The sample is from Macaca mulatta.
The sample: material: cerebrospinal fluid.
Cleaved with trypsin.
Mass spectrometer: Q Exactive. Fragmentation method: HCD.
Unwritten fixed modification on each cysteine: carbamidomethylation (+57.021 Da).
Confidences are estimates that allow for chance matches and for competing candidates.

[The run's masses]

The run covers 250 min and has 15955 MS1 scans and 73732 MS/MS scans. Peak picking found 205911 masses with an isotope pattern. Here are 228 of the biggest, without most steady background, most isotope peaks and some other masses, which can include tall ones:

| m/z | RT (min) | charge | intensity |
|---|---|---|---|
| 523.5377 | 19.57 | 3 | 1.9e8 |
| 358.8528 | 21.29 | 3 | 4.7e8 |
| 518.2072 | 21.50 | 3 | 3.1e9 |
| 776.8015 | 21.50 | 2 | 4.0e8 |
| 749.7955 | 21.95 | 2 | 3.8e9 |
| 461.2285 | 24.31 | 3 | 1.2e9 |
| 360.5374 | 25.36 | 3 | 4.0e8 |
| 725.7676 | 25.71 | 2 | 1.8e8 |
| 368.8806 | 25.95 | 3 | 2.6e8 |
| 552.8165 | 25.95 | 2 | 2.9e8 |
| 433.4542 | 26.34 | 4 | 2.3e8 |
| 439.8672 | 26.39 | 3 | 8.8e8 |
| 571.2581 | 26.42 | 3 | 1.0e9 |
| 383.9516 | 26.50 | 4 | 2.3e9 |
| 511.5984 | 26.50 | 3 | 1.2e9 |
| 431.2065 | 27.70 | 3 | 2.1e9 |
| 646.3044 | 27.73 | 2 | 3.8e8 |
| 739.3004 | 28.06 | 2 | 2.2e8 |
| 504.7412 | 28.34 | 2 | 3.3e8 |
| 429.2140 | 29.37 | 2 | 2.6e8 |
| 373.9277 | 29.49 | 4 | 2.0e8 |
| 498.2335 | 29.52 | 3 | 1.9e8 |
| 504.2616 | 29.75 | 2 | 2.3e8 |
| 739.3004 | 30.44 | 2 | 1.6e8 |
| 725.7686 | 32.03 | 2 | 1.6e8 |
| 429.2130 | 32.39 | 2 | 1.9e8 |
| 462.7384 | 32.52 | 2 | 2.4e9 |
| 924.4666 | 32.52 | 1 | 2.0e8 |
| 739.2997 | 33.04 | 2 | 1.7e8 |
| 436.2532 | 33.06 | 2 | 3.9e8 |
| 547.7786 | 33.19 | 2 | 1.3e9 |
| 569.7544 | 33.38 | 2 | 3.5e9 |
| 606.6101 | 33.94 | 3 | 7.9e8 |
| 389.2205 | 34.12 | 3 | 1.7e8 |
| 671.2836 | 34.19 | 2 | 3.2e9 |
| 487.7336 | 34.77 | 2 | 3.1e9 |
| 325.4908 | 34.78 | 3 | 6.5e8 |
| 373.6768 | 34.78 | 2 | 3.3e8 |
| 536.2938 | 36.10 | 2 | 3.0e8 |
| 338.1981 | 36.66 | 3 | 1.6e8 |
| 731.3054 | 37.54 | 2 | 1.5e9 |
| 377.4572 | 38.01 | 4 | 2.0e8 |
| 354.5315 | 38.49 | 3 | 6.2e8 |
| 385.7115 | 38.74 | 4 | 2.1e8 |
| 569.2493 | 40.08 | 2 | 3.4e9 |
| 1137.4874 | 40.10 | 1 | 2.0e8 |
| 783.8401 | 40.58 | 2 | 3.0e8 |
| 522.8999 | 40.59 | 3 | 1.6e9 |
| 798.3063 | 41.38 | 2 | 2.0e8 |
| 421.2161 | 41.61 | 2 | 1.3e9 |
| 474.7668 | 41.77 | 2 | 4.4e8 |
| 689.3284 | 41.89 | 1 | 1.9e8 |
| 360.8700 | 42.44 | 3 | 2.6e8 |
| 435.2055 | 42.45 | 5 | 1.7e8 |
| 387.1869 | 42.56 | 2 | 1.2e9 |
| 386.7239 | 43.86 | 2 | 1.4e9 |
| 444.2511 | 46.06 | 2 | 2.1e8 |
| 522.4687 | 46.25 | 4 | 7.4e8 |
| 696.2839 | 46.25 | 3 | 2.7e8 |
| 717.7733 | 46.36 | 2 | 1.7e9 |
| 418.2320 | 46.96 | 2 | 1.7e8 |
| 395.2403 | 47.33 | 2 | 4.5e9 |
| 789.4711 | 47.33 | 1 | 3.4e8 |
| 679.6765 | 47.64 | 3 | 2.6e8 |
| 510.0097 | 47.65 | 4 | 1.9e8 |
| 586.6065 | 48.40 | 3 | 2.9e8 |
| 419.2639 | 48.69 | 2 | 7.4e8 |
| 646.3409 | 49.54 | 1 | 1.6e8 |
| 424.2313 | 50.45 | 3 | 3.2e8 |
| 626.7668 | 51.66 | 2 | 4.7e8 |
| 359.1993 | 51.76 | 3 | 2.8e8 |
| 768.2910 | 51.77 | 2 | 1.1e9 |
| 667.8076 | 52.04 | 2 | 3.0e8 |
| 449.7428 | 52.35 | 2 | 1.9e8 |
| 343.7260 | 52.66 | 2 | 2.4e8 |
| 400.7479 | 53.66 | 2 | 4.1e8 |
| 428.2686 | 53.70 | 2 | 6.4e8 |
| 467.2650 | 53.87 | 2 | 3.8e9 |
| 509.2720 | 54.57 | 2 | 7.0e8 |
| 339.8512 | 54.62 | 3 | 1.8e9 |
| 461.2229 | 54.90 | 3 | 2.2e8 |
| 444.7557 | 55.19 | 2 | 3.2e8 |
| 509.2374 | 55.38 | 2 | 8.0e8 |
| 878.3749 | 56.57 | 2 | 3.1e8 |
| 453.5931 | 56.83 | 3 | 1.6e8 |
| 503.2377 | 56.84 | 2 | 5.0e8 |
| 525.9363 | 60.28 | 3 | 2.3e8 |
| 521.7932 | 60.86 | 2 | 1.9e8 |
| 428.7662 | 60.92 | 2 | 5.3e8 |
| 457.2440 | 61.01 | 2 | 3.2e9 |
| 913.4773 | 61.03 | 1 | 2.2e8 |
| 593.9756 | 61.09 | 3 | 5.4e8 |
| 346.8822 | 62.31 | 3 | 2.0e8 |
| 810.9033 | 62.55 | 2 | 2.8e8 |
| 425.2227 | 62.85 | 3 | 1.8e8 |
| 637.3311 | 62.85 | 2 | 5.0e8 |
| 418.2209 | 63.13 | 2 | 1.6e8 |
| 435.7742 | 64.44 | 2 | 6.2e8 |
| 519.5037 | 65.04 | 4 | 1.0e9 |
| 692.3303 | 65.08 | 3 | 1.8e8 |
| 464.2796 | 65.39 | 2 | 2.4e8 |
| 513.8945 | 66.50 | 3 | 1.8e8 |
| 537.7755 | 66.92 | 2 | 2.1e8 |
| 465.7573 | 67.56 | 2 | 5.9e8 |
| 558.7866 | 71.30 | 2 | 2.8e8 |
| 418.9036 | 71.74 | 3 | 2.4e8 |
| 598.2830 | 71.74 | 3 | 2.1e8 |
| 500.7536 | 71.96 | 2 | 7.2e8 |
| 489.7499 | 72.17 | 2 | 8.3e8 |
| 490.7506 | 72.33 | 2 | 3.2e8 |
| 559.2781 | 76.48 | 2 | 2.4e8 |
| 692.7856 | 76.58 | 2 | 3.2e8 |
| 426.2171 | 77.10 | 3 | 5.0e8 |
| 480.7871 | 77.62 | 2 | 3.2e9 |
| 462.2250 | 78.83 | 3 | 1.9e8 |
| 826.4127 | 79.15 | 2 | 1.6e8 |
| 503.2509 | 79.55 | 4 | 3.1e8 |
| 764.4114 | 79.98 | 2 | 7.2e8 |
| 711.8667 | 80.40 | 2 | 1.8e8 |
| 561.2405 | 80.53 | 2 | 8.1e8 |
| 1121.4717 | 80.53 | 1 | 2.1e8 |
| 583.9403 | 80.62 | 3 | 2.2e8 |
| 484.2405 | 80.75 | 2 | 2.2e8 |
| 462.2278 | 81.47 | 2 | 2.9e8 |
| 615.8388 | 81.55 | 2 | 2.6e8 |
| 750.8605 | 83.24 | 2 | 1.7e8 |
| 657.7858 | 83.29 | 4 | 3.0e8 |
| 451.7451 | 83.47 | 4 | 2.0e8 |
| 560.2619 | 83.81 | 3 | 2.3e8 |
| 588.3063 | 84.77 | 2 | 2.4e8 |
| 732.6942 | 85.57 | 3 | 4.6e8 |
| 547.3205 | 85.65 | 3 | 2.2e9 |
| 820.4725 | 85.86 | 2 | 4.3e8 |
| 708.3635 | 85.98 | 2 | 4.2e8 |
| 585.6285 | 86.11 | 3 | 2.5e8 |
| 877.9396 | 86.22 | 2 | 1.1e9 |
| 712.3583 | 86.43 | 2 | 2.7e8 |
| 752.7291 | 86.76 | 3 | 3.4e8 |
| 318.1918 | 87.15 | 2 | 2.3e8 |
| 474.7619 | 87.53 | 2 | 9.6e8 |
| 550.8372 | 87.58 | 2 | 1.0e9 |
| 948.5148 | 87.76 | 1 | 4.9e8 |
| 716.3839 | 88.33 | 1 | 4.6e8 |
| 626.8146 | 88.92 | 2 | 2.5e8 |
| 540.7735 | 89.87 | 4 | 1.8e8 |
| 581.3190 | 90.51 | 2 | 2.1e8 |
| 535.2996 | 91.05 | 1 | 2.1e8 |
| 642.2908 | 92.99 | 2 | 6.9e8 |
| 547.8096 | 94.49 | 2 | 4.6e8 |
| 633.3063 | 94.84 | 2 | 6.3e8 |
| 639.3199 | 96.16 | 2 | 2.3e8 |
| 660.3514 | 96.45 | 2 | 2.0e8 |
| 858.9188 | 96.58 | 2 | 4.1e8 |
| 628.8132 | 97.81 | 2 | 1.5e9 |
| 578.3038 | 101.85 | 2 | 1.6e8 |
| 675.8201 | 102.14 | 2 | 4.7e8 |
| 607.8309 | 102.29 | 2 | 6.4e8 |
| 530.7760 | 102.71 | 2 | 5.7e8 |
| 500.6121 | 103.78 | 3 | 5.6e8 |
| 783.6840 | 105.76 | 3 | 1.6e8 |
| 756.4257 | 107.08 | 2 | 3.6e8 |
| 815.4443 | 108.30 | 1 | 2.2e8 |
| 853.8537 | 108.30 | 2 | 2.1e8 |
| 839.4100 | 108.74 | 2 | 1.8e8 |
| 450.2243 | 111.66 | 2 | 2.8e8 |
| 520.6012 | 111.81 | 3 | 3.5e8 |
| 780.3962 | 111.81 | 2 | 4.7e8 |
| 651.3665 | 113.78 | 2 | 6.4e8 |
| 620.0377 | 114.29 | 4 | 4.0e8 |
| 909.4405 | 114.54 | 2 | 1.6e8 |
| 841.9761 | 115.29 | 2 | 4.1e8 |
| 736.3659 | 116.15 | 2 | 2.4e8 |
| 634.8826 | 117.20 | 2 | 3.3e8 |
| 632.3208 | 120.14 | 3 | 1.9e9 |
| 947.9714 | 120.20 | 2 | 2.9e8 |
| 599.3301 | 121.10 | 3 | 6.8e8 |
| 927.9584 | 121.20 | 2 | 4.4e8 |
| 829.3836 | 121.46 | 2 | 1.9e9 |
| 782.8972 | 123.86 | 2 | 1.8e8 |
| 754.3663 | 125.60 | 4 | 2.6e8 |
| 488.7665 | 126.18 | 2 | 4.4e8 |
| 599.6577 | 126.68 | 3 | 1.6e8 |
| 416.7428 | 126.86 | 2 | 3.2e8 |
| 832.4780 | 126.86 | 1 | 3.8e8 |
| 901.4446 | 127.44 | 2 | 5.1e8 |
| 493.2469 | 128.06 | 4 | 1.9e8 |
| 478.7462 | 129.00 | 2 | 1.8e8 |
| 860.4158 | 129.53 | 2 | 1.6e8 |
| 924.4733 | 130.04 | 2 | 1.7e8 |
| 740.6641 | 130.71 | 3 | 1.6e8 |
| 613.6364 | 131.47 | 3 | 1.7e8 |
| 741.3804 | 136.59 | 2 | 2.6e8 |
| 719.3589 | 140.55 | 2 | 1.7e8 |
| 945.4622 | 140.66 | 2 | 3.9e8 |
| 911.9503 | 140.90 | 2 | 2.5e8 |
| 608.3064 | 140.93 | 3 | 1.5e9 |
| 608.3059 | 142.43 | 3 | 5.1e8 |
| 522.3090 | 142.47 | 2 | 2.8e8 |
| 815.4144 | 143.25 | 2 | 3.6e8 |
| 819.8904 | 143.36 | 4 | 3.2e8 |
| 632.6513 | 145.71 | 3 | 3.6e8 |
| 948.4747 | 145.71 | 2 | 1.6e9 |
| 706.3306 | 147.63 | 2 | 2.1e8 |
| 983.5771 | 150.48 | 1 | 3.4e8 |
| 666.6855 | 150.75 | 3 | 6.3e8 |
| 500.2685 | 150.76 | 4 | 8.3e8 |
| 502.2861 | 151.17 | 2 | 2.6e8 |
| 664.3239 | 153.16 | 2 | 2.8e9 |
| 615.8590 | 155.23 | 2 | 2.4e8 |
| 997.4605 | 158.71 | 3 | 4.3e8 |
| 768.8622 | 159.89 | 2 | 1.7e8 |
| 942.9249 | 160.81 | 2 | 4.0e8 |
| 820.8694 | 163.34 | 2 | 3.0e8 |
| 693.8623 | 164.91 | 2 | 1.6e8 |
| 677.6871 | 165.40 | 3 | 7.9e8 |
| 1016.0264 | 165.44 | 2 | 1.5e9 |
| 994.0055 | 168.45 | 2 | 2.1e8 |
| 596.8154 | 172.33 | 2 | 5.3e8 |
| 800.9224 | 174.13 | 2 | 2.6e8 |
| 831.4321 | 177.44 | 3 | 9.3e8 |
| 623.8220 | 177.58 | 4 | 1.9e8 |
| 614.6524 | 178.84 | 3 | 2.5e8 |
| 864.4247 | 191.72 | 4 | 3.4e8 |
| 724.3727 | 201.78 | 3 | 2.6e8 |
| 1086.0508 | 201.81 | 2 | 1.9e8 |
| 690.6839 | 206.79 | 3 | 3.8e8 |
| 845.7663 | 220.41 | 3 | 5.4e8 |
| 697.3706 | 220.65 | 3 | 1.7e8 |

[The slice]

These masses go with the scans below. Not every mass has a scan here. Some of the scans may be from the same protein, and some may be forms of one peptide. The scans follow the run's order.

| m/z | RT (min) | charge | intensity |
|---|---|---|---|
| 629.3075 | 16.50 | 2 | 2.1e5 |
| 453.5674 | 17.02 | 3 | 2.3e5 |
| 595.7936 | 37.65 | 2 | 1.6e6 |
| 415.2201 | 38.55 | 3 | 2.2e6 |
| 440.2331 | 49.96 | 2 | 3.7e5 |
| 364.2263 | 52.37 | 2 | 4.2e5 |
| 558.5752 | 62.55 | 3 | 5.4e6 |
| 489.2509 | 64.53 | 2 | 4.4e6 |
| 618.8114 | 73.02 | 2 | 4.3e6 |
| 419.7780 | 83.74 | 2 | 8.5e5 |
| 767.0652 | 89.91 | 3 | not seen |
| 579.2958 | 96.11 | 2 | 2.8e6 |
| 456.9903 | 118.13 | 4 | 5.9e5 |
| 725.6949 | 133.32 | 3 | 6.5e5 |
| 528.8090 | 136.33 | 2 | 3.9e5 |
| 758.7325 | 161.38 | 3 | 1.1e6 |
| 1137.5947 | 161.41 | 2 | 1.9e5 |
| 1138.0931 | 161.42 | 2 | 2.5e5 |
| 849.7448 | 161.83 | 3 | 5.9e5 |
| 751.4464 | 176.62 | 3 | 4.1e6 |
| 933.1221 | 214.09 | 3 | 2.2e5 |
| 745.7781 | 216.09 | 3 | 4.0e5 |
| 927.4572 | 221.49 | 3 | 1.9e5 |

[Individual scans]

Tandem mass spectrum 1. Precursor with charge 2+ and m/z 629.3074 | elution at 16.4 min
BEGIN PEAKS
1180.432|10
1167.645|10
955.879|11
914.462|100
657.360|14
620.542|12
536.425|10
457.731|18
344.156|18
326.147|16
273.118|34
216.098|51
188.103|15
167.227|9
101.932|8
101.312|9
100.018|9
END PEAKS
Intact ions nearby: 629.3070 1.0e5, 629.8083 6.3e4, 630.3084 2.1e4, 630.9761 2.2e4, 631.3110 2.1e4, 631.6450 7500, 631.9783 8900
Annotation:
ion	m/z
y(7)	914.462
y(7)²⁺	457.731
b(2) +[Carbamyl]-AT	216.098
b(3) +G	273.118
b(4) +A	344.156
b(4)-H2O	326.147
a(2)	188.103
Proposed sequence: [Carbamyl]-ATGALYDYVNK
Confidence: speculative

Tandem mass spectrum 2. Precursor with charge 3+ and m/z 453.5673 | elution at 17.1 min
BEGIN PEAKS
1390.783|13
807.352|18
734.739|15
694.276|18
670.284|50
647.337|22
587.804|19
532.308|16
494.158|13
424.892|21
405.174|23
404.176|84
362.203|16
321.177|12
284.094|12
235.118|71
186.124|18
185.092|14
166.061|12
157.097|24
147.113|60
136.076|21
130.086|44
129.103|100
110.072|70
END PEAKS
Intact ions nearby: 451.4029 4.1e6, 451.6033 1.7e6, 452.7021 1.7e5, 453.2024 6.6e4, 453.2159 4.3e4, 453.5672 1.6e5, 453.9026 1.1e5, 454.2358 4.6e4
Annotation: nothing assigned
Proposed sequence: no peptide assigned

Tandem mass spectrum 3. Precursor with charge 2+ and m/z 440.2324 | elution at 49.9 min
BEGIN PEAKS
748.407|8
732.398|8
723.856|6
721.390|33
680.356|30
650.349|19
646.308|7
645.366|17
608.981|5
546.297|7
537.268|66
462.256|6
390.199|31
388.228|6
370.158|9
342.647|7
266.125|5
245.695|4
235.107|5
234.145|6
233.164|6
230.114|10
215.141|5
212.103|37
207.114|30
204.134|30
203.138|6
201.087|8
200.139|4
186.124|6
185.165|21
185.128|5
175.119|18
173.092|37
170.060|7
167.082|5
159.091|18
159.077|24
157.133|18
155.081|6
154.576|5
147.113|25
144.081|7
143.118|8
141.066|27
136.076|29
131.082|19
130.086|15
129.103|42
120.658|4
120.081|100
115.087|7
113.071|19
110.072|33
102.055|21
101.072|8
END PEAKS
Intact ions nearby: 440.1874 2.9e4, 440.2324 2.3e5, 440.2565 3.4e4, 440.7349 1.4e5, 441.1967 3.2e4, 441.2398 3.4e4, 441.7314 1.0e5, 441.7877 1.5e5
Annotation:
ion	m/z
y(1) +K	147.113
y(2) +G	204.134
y(4) +GE	390.199
y(5) +F	537.268
y(6) +L	650.349
y(7) +A	721.390
b(2) +GT	159.077
b(3) +A	230.114
y(1)-H2O	129.103
y(1)-NH3	130.086
y(2)-H2O	186.124
b(2)-H2O	141.066
b(3)-H2O	212.103
a(2)	131.082
int TA-H2O	155.081
int AL-CO	157.133
int TA	173.092
int AL	185.128
imm. E	102.055
imm. F	120.081
Proposed sequence: GTALFGEGK
Confidence: firm

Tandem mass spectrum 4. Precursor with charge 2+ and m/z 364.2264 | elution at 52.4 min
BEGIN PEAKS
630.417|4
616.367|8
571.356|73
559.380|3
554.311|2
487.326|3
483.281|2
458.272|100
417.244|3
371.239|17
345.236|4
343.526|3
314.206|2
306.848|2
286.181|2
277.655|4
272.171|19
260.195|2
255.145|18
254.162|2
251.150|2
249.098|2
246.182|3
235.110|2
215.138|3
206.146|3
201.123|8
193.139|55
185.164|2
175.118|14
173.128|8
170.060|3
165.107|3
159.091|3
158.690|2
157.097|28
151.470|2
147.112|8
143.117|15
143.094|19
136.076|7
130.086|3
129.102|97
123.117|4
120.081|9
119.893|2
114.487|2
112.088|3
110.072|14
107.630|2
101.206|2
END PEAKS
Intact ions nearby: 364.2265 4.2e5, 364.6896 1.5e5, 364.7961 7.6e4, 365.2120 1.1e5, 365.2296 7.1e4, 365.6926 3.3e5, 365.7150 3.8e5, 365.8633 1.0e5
Annotation:
ion	m/z
y(1) +R	175.118
y(2) +P	272.171
y(3) +V	371.239
y(4) +S	458.272
y(5) +I	571.356
y(5)²⁺	286.181
b(2) +GV	157.097
y(2)-H2O	254.162
y(2)-NH3	255.145
a(2)	129.102
int IS-CO	173.128
int IS	201.123
imm. R-NH3	112.088
Proposed sequence: GVISVPR
Confidence: firm

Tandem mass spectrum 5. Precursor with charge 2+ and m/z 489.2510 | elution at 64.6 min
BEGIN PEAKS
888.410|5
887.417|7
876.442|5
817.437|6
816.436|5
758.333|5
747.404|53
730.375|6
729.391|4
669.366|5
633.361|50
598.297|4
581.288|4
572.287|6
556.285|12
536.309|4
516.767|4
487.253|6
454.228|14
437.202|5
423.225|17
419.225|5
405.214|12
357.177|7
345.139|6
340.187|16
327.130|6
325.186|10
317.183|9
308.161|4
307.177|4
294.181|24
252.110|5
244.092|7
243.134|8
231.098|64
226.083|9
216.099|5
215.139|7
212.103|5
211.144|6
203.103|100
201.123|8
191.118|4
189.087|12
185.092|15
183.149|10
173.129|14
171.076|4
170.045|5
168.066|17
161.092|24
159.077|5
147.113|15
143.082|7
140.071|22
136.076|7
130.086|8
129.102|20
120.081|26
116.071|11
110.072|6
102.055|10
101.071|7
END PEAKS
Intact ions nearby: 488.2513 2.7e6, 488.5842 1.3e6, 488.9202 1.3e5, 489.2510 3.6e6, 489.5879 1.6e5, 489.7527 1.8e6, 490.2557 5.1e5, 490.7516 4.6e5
Annotation:
ion	m/z
y(1) +K	147.113
y(2) +F	294.181
y(3) +E	423.225
y(4) +I	536.309
y(5) +P	633.361
y(5)²⁺	317.183
y(6) +N	747.404
y(7) +E	876.442
b(2) +TE	231.098
b(3) +N	345.139
y(1)-H2O	129.102
y(1)-NH3	130.086
y(3)-H2O	405.214
y(6)-H2O	729.391
y(6)-NH3	730.375
b(3)-H2O	327.130
a(2)	203.103
int PI-CO	183.149
int PI	211.144
int NP	212.103
int IE-CO	215.139
int EN-CO	216.099
int EN-H2O	226.083
int IE	243.134
int EN	244.092
int NPI	325.186
int PIE	340.187
int ENPI	454.228
int PIEF	487.253
imm. E	102.055
imm. F	120.081
Proposed sequence: TENPIEFK
Confidence: firm
Likely interfering peptide: TSLENTFIHNTGK (3+, m/z 487.92): b(2) 189.087, y(4) 419.225, y(5) 556.285, y(6) 669.366, y(7) 816.436

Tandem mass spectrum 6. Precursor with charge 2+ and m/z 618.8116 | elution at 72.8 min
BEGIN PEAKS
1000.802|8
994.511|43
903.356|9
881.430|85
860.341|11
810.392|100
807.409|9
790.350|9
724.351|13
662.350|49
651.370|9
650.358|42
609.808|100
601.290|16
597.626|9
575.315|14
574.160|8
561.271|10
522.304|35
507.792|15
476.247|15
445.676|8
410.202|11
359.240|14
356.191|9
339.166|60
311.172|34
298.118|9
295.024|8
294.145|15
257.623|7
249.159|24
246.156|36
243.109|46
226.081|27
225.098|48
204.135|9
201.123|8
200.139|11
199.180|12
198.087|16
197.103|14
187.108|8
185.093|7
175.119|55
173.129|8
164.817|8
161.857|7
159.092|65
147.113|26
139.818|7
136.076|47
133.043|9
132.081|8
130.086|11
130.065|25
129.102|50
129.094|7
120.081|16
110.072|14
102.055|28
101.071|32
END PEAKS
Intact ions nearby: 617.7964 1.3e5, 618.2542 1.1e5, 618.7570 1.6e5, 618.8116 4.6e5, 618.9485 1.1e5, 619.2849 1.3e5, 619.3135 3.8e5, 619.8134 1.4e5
Annotation:
ion	m/z
y(1) +R	175.119
y(2) +A	246.156
y(3) +L	359.240
y(4) +Y	522.304
y(5) +Q	650.358
y(6) +C	810.392
y(7) +A	881.430
y(8) +L	994.511
b(2) +QN	243.109
b(3) +L	356.191
b(2)-H2O	225.098
b(2)-NH3	226.081
b(3)-NH3	339.166
b(4)-NH3	410.202
a(1)	101.071
parent-H2O²⁺	609.808
int QYLA	476.247
imm. C(cam)	133.043
imm. Y	136.076
Proposed sequence: QNLACQYLAR
Confidence: firm

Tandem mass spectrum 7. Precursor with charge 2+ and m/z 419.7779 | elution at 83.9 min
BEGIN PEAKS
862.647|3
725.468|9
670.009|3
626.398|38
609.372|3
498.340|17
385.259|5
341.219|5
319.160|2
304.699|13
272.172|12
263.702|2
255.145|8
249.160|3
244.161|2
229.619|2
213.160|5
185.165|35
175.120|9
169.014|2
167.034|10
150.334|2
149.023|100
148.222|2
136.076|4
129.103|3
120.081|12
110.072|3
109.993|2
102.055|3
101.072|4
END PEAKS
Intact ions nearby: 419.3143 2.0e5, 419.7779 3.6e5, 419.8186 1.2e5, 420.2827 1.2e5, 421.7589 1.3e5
Annotation:
ion	m/z
y(1) +R	175.120
y(2) +P	272.172
y(3) +L	385.259
y(4) +L	498.340
y(5) +Q	626.398
y(6) +V	725.468
b(2) +IV	213.160
b(3) +Q	341.219
y(2)-NH3	255.145
y(5)-NH3	609.372
a(2)	185.165
imm. Q	101.072
Proposed sequence: IVQLLPR
Confidence: firm

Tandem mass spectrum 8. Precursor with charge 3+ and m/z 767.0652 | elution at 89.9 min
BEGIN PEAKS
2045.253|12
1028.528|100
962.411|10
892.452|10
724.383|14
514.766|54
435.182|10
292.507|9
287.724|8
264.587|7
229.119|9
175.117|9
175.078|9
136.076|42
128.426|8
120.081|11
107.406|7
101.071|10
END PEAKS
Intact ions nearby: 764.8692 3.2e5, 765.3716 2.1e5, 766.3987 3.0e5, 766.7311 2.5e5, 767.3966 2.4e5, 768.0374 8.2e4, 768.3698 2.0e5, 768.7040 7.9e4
Annotation: nothing assigned
Proposed sequence: unknown

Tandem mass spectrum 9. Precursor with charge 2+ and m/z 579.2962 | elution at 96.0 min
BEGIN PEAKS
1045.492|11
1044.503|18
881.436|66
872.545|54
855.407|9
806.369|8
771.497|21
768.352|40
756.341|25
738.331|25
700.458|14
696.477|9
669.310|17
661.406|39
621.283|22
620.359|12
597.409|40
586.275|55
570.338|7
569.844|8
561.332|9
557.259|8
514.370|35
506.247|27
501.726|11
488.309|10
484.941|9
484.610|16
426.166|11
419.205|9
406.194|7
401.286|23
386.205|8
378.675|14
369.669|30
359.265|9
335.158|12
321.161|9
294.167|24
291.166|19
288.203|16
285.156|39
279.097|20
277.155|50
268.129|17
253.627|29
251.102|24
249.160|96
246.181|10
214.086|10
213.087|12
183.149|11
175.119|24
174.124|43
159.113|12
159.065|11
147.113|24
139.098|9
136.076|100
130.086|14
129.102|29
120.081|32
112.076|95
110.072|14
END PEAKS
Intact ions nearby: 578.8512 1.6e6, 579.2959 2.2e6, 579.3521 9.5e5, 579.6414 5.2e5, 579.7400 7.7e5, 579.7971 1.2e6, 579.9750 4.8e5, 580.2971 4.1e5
Annotation:
ion	m/z
y(1) +K	147.113
y(3) +GS	291.166
y(4) +D	406.194
y(6) +NT	621.283
y(7) +F	768.352
y(8) +L	881.436
y(9) +Y	1044.503
b(2) +IY	277.155
y(1)-H2O	129.102
y(1)-NH3	130.086
a(2)	249.160
imm. F	120.081
imm. Y	136.076
Proposed sequence: IYLFNTDGSK
Confidence: firm

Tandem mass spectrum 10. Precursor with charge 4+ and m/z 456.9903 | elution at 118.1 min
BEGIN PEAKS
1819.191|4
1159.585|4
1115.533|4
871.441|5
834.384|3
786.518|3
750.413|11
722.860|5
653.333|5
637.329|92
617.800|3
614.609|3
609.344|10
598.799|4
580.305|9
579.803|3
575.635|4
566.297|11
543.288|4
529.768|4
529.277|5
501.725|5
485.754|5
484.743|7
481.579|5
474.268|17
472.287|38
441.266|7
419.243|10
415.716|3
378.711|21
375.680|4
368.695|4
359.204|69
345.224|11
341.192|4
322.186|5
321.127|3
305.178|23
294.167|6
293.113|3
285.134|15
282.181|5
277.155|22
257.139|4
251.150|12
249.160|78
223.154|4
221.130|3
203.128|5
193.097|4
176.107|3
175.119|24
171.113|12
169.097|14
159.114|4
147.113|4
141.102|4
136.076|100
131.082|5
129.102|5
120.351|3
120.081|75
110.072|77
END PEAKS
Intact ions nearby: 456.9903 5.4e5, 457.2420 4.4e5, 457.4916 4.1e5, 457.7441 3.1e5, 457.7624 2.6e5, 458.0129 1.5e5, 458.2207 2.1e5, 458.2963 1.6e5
Annotation:
ion	m/z
y(1) +R	175.119
y(3) +PS	359.204
y(4) +L	472.287
y(5) +H	609.344
y(5)²⁺	305.178
y(6)²⁺ +F	378.711
y(7) +D	871.441
y(8)²⁺ +V	485.754
y(9)²⁺ +S	529.277
y(10)²⁺ +T	579.803
y(11)²⁺ +F	653.333
y(12)³⁺ +H	481.579
y(3)-H2O	341.192
a(2)	171.113
int PA-CO	141.102
int PA	169.097
int LH-CO	223.154
int LH	251.150
int HF-CO	257.139
int PAL	282.181
int HF	285.134
int ALH	322.186
int PALH	419.243
imm. H	110.072
imm. F	120.081
Proposed sequence: TPALHFTSVDFHLPSR
Confidence: firm

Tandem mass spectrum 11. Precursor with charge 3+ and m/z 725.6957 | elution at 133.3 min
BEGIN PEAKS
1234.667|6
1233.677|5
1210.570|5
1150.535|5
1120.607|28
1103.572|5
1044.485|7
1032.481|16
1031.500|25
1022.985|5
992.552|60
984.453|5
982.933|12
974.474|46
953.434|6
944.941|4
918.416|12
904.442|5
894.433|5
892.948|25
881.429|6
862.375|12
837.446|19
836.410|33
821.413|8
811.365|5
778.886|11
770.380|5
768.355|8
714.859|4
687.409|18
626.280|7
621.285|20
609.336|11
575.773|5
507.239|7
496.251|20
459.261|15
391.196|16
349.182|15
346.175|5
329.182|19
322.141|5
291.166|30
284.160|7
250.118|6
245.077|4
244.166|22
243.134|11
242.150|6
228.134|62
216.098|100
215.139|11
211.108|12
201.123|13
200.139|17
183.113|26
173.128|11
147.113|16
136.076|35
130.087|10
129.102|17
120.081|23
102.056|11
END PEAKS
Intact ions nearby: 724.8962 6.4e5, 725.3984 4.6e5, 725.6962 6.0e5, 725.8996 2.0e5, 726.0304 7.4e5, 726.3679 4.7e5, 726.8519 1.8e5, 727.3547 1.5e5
Relative to scan 9, the neutral mass is about 1017.49 Da heavier. Shared peaks include that scan's y(1), y(3), y(6), y(7), y(8) and y(9).
Annotation:
ion	m/z
y(1) +K	147.113
y(3) +GS	291.166
y(5) +TD	507.239
y(6) +N	621.285
y(7) +F	768.355
y(8) +L	881.429
y(9) +Y	1044.485
y(13)²⁺	778.886
y(14)²⁺ +D	836.410
y(15)²⁺ +L	892.948
y(16)²⁺ +Y	974.474
y(17)²⁺ +N	1031.500
b(2) +IN	228.134
b(3) +Y	391.196
y(1)-H2O	129.102
y(1)-NH3	130.087
y(13)-NH3²⁺	770.380
y(17)-NH3²⁺	1022.985
b(2)-NH3	211.108
a(2)	200.139
int DE	245.077
imm. E	102.056
imm. F	120.081
imm. Y	136.076
Proposed sequence: INYLDENRIYLFNTDGSK
Confidence: firm
Likely interfering peptide: TNIQGVNLLFSSR (2+, m/z 724.90): b(2) 216.098, b(3) 329.182, y(3) 349.182, y(4) 496.251, y(5) 609.336, y(9) 992.552, y(10) 1120.607

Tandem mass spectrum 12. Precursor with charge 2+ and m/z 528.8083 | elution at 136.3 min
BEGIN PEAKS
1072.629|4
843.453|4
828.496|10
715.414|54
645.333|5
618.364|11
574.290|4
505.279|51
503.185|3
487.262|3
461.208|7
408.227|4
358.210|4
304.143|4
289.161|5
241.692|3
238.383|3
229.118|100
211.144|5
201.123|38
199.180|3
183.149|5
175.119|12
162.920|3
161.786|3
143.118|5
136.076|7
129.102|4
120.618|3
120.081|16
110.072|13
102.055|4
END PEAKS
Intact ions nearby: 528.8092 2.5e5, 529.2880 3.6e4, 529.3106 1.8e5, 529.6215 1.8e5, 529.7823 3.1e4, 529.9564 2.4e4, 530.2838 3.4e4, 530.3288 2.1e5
Annotation:
ion	m/z
y(4)	408.227
y(5) +P	505.279
y(6) +L	618.364
y(7) +P	715.414
y(7)²⁺	358.210
y(8) +I	828.496
b(2) +VE	229.118
y(1)-H2O	129.102
a(2)	201.123
int IP-CO	183.149
int IP	211.144
imm. E	102.055
imm. F	120.081
Proposed sequence: VEIPLPFGGK
Confidence: firm

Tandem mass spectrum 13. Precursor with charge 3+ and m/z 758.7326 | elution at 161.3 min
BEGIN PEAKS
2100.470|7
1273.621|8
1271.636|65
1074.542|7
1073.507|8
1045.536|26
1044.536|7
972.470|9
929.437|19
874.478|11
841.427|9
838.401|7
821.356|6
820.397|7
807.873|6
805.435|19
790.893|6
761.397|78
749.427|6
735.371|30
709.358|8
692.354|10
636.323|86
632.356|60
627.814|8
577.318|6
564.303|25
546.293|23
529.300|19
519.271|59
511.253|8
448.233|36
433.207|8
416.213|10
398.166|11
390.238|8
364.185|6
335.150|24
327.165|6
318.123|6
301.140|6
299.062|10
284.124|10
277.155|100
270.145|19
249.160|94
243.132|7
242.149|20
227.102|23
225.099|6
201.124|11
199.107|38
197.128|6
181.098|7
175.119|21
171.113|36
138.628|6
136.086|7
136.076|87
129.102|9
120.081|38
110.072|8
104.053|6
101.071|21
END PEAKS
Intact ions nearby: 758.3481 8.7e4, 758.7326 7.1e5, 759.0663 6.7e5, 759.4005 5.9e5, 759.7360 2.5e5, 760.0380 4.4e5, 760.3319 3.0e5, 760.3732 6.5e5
Annotation:
ion	m/z
y(1) +R	175.119
y(2) +C	335.150
y(3) +L	448.233
y(4) +A	519.271
y(5) +I	632.356
y(6) +E	761.397
y(7) +L	874.478
y(9) +GN	1045.536
y(11) +PE	1271.636
y(11)²⁺	636.323
y(13)²⁺ +PT	735.371
b(2) +IY	277.155
b(3) +I	390.238
b(5) +SS	564.303
b(7) +LQ	805.435
y(2)-NH3	318.123
y(11)-NH3²⁺	627.814
y(14)-NH3²⁺	790.893
b(5)-H2O	546.293
a(2)	249.160
int PT-CO	171.113
int PT-H2O	181.098
int PT	199.107
int IS	201.124
int PE	227.102
int LQ	242.149
int LE	243.132
int PEG	284.124
int QPT	327.165
int YIS	364.185
int PEGN	398.166
int SSLQ	416.213
int PEGNL	511.253
imm. Q	101.071
imm. Y	136.076
Proposed sequence: IYISSLQPTPEGNLEIALCR
Confidence: firm

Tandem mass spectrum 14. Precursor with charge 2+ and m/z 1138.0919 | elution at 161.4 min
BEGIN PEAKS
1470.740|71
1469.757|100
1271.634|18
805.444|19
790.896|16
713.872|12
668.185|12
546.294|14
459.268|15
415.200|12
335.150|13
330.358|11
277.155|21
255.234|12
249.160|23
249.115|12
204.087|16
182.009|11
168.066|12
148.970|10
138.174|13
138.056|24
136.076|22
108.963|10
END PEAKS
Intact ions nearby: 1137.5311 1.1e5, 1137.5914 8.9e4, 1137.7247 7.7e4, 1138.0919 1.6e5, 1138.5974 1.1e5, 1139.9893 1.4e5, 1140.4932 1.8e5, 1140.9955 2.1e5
Annotation:
ion	m/z
y(2) +CR	335.150
y(11)	1271.634
y(13) +PT	1469.757
b(2) +IY	277.155
b(7)	805.444
y(14)-NH3²⁺	790.896
b(5)-H2O	546.294
a(2)	249.160
imm. Y	136.076
Proposed sequence: IYISSLQPTPEGNLEIALCR selected as M+1
Confidence: tentative

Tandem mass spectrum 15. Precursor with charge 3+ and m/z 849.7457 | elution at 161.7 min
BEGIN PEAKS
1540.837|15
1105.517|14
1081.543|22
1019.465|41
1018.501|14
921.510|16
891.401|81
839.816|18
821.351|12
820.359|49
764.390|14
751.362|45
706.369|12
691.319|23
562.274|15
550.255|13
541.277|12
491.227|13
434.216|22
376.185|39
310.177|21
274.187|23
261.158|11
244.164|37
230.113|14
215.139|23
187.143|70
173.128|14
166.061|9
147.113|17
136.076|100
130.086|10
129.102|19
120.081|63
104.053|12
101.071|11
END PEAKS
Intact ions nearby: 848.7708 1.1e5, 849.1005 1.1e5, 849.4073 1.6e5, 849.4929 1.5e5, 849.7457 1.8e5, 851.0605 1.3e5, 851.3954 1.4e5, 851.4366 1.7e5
Annotation:
ion	m/z
y(2) +RV	274.187
y(3) +C	434.216
y(4) +Q	562.274
y(5) +E	691.319
y(6) +E	820.359
y(7) +A	891.401
y(8) +Q	1019.465
b(2) +TL	215.139
b(13)²⁺	764.390
a(2)	187.143
int TQ	230.113
int IF	261.158
int FLD	376.185
int PVHMQI	706.369
imm. Q	101.071
imm. M	104.053
imm. F	120.081
Proposed sequence: TLPVHMQIFLDMTQAEEQCRV selected as M+1
Confidence: good

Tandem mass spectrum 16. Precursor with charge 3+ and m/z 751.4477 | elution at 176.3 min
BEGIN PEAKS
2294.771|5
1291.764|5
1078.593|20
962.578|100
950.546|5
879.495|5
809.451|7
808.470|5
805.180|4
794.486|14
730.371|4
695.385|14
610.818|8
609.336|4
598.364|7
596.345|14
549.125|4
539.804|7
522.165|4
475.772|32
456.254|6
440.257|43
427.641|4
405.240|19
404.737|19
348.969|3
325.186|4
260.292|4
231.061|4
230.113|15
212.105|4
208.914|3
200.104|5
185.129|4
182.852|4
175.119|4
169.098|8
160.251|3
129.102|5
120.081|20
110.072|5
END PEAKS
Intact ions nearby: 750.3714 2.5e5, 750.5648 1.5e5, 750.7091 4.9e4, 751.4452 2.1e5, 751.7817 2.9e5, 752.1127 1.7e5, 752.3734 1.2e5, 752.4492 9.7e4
Annotation: nothing assigned
Proposed sequence: unknown

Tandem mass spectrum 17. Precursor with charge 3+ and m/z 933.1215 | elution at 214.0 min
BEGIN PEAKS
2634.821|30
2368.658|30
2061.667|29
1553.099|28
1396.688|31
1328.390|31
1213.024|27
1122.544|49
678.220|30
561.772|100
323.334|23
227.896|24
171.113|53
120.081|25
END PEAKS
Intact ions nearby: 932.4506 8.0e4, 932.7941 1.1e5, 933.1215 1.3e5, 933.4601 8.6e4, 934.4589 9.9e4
Annotation:
ion	m/z
y(11)	1122.544
y(11)²⁺	561.772
b(2) +VA	171.113
imm. F	120.081
Proposed sequence: VAVPEFVWLAACCAVP[Oxidation]GGGWAMGFVK selected as M+2
Confidence: speculative
Other possibilities: VAVPEFVWLAACCAVPGGGWAM[Oxidation]GFVK selected as M+2 - speculative
Localization is not certain.

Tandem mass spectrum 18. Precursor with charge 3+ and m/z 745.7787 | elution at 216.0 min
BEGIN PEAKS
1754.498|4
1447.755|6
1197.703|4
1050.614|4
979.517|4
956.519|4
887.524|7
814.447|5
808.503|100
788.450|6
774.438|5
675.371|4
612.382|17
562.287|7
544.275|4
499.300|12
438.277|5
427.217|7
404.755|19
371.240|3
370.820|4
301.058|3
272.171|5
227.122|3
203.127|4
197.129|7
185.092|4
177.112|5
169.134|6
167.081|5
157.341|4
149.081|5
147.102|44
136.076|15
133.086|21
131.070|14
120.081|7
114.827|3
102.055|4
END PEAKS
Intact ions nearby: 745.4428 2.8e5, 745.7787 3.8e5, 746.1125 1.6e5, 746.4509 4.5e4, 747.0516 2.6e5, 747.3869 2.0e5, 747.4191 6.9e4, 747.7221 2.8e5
Annotation:
ion	m/z
y(2) +PR	272.171
y(3) +V	371.240
y(4) +Q	499.300
y(5) +L	612.382
y(7) +PV	808.503
y(7)²⁺	404.755
b(2) +VP	197.129
b(7)	774.438
b(8) +L	887.524
a(2)	169.134
int PS-H2O	167.081
int PS	185.092
int PSLE	427.217
int PSYTL	562.287
int PSYTLI	675.371
imm. E	102.055
imm. Y	136.076
Proposed sequence: VPSYTLILPSLELPVLQVPR selected as M+1
Confidence: good

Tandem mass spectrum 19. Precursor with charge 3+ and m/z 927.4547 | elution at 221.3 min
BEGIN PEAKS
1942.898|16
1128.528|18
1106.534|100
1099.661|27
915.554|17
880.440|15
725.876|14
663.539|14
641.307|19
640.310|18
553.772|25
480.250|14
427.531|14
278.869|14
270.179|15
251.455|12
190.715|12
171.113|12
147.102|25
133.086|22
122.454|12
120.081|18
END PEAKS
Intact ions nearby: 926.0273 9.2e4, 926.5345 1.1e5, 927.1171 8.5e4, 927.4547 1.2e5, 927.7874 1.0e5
Annotation:
ion	m/z
y(11)	1106.534
y(11)²⁺	553.772
b(2) +VA	171.113
b(3) +V	270.179
imm. F	120.081
Proposed sequence: VAVPEFVWLAACCAVPGGGWAMGFVK selected as M+1
Confidence: tentative

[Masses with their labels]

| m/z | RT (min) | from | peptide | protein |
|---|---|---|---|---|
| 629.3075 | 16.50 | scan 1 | [Carbamyl]-ATGALYDYVNK (only a guess) | APOB, if the peptide is right |
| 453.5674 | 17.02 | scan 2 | no label | - |
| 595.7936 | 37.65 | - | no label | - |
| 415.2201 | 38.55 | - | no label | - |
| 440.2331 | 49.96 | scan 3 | GTALFGEGK | APOB |
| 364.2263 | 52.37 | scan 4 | GVISVPR | APOB |
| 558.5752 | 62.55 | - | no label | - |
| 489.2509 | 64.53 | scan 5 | TENPIEFK | PAEP |
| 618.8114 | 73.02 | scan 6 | QNLACQYLAR | PAEP |
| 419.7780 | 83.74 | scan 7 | IVQLLPR | APOB |
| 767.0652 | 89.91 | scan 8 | no label | - |
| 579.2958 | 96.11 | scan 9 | IYLFNTDGSK | PAEP |
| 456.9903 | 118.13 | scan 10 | TPALHFTSVDFHLPSR | APOB |
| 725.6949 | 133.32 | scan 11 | INYLDENRIYLFNTDGSK | PAEP |
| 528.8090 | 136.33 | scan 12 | VEIPLPFGGK | APOB |
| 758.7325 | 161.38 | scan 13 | IYISSLQPTPEGNLEIALCR | PAEP |
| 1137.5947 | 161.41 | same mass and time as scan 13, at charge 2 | IYISSLQPTPEGNLEIALCR | PAEP |
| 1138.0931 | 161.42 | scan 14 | IYISSLQPTPEGNLEIALCR selected as M+1 (uncertain) | PAEP, if the peptide is right |
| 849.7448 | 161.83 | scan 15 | TLPVHMQIFLDMTQAEEQCRV selected as M+1 | PAEP |
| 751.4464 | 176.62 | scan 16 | no label | - |
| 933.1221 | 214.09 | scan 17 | VAVPEFVWLAACCAVP[Oxidation]GGGWAMGFVK selected as M+2 (only a guess) | ENDOD1, if the peptide is right |
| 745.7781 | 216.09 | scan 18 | VPSYTLILPSLELPVLQVPR selected as M+1 | APOB |
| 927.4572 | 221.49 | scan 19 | VAVPEFVWLAACCAVPGGGWAMGFVK selected as M+1 (uncertain) | ENDOD1, if the peptide is right |

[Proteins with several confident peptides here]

- Scans 3, 4, 7, 10, 12 and 18: 6 peptides of Apolipoprotein B-100 (APOB, F7CEU1). These scans cover residues 573-579, 1118-1124, 1292-1301, 1314-1329, 3002-3010 and 3288-3307 of its 4555 residues. Scan 1 may belong here too.
- Scans 5, 6, 9, 11, 13 and 15: 6 peptides of Progestagen associated endometrial protein (PAEP, F6YKN5). These scans cover residues 59-78, 102-127, 139-148 and 166-186 of its 186 residues. Scan 14 may belong here too.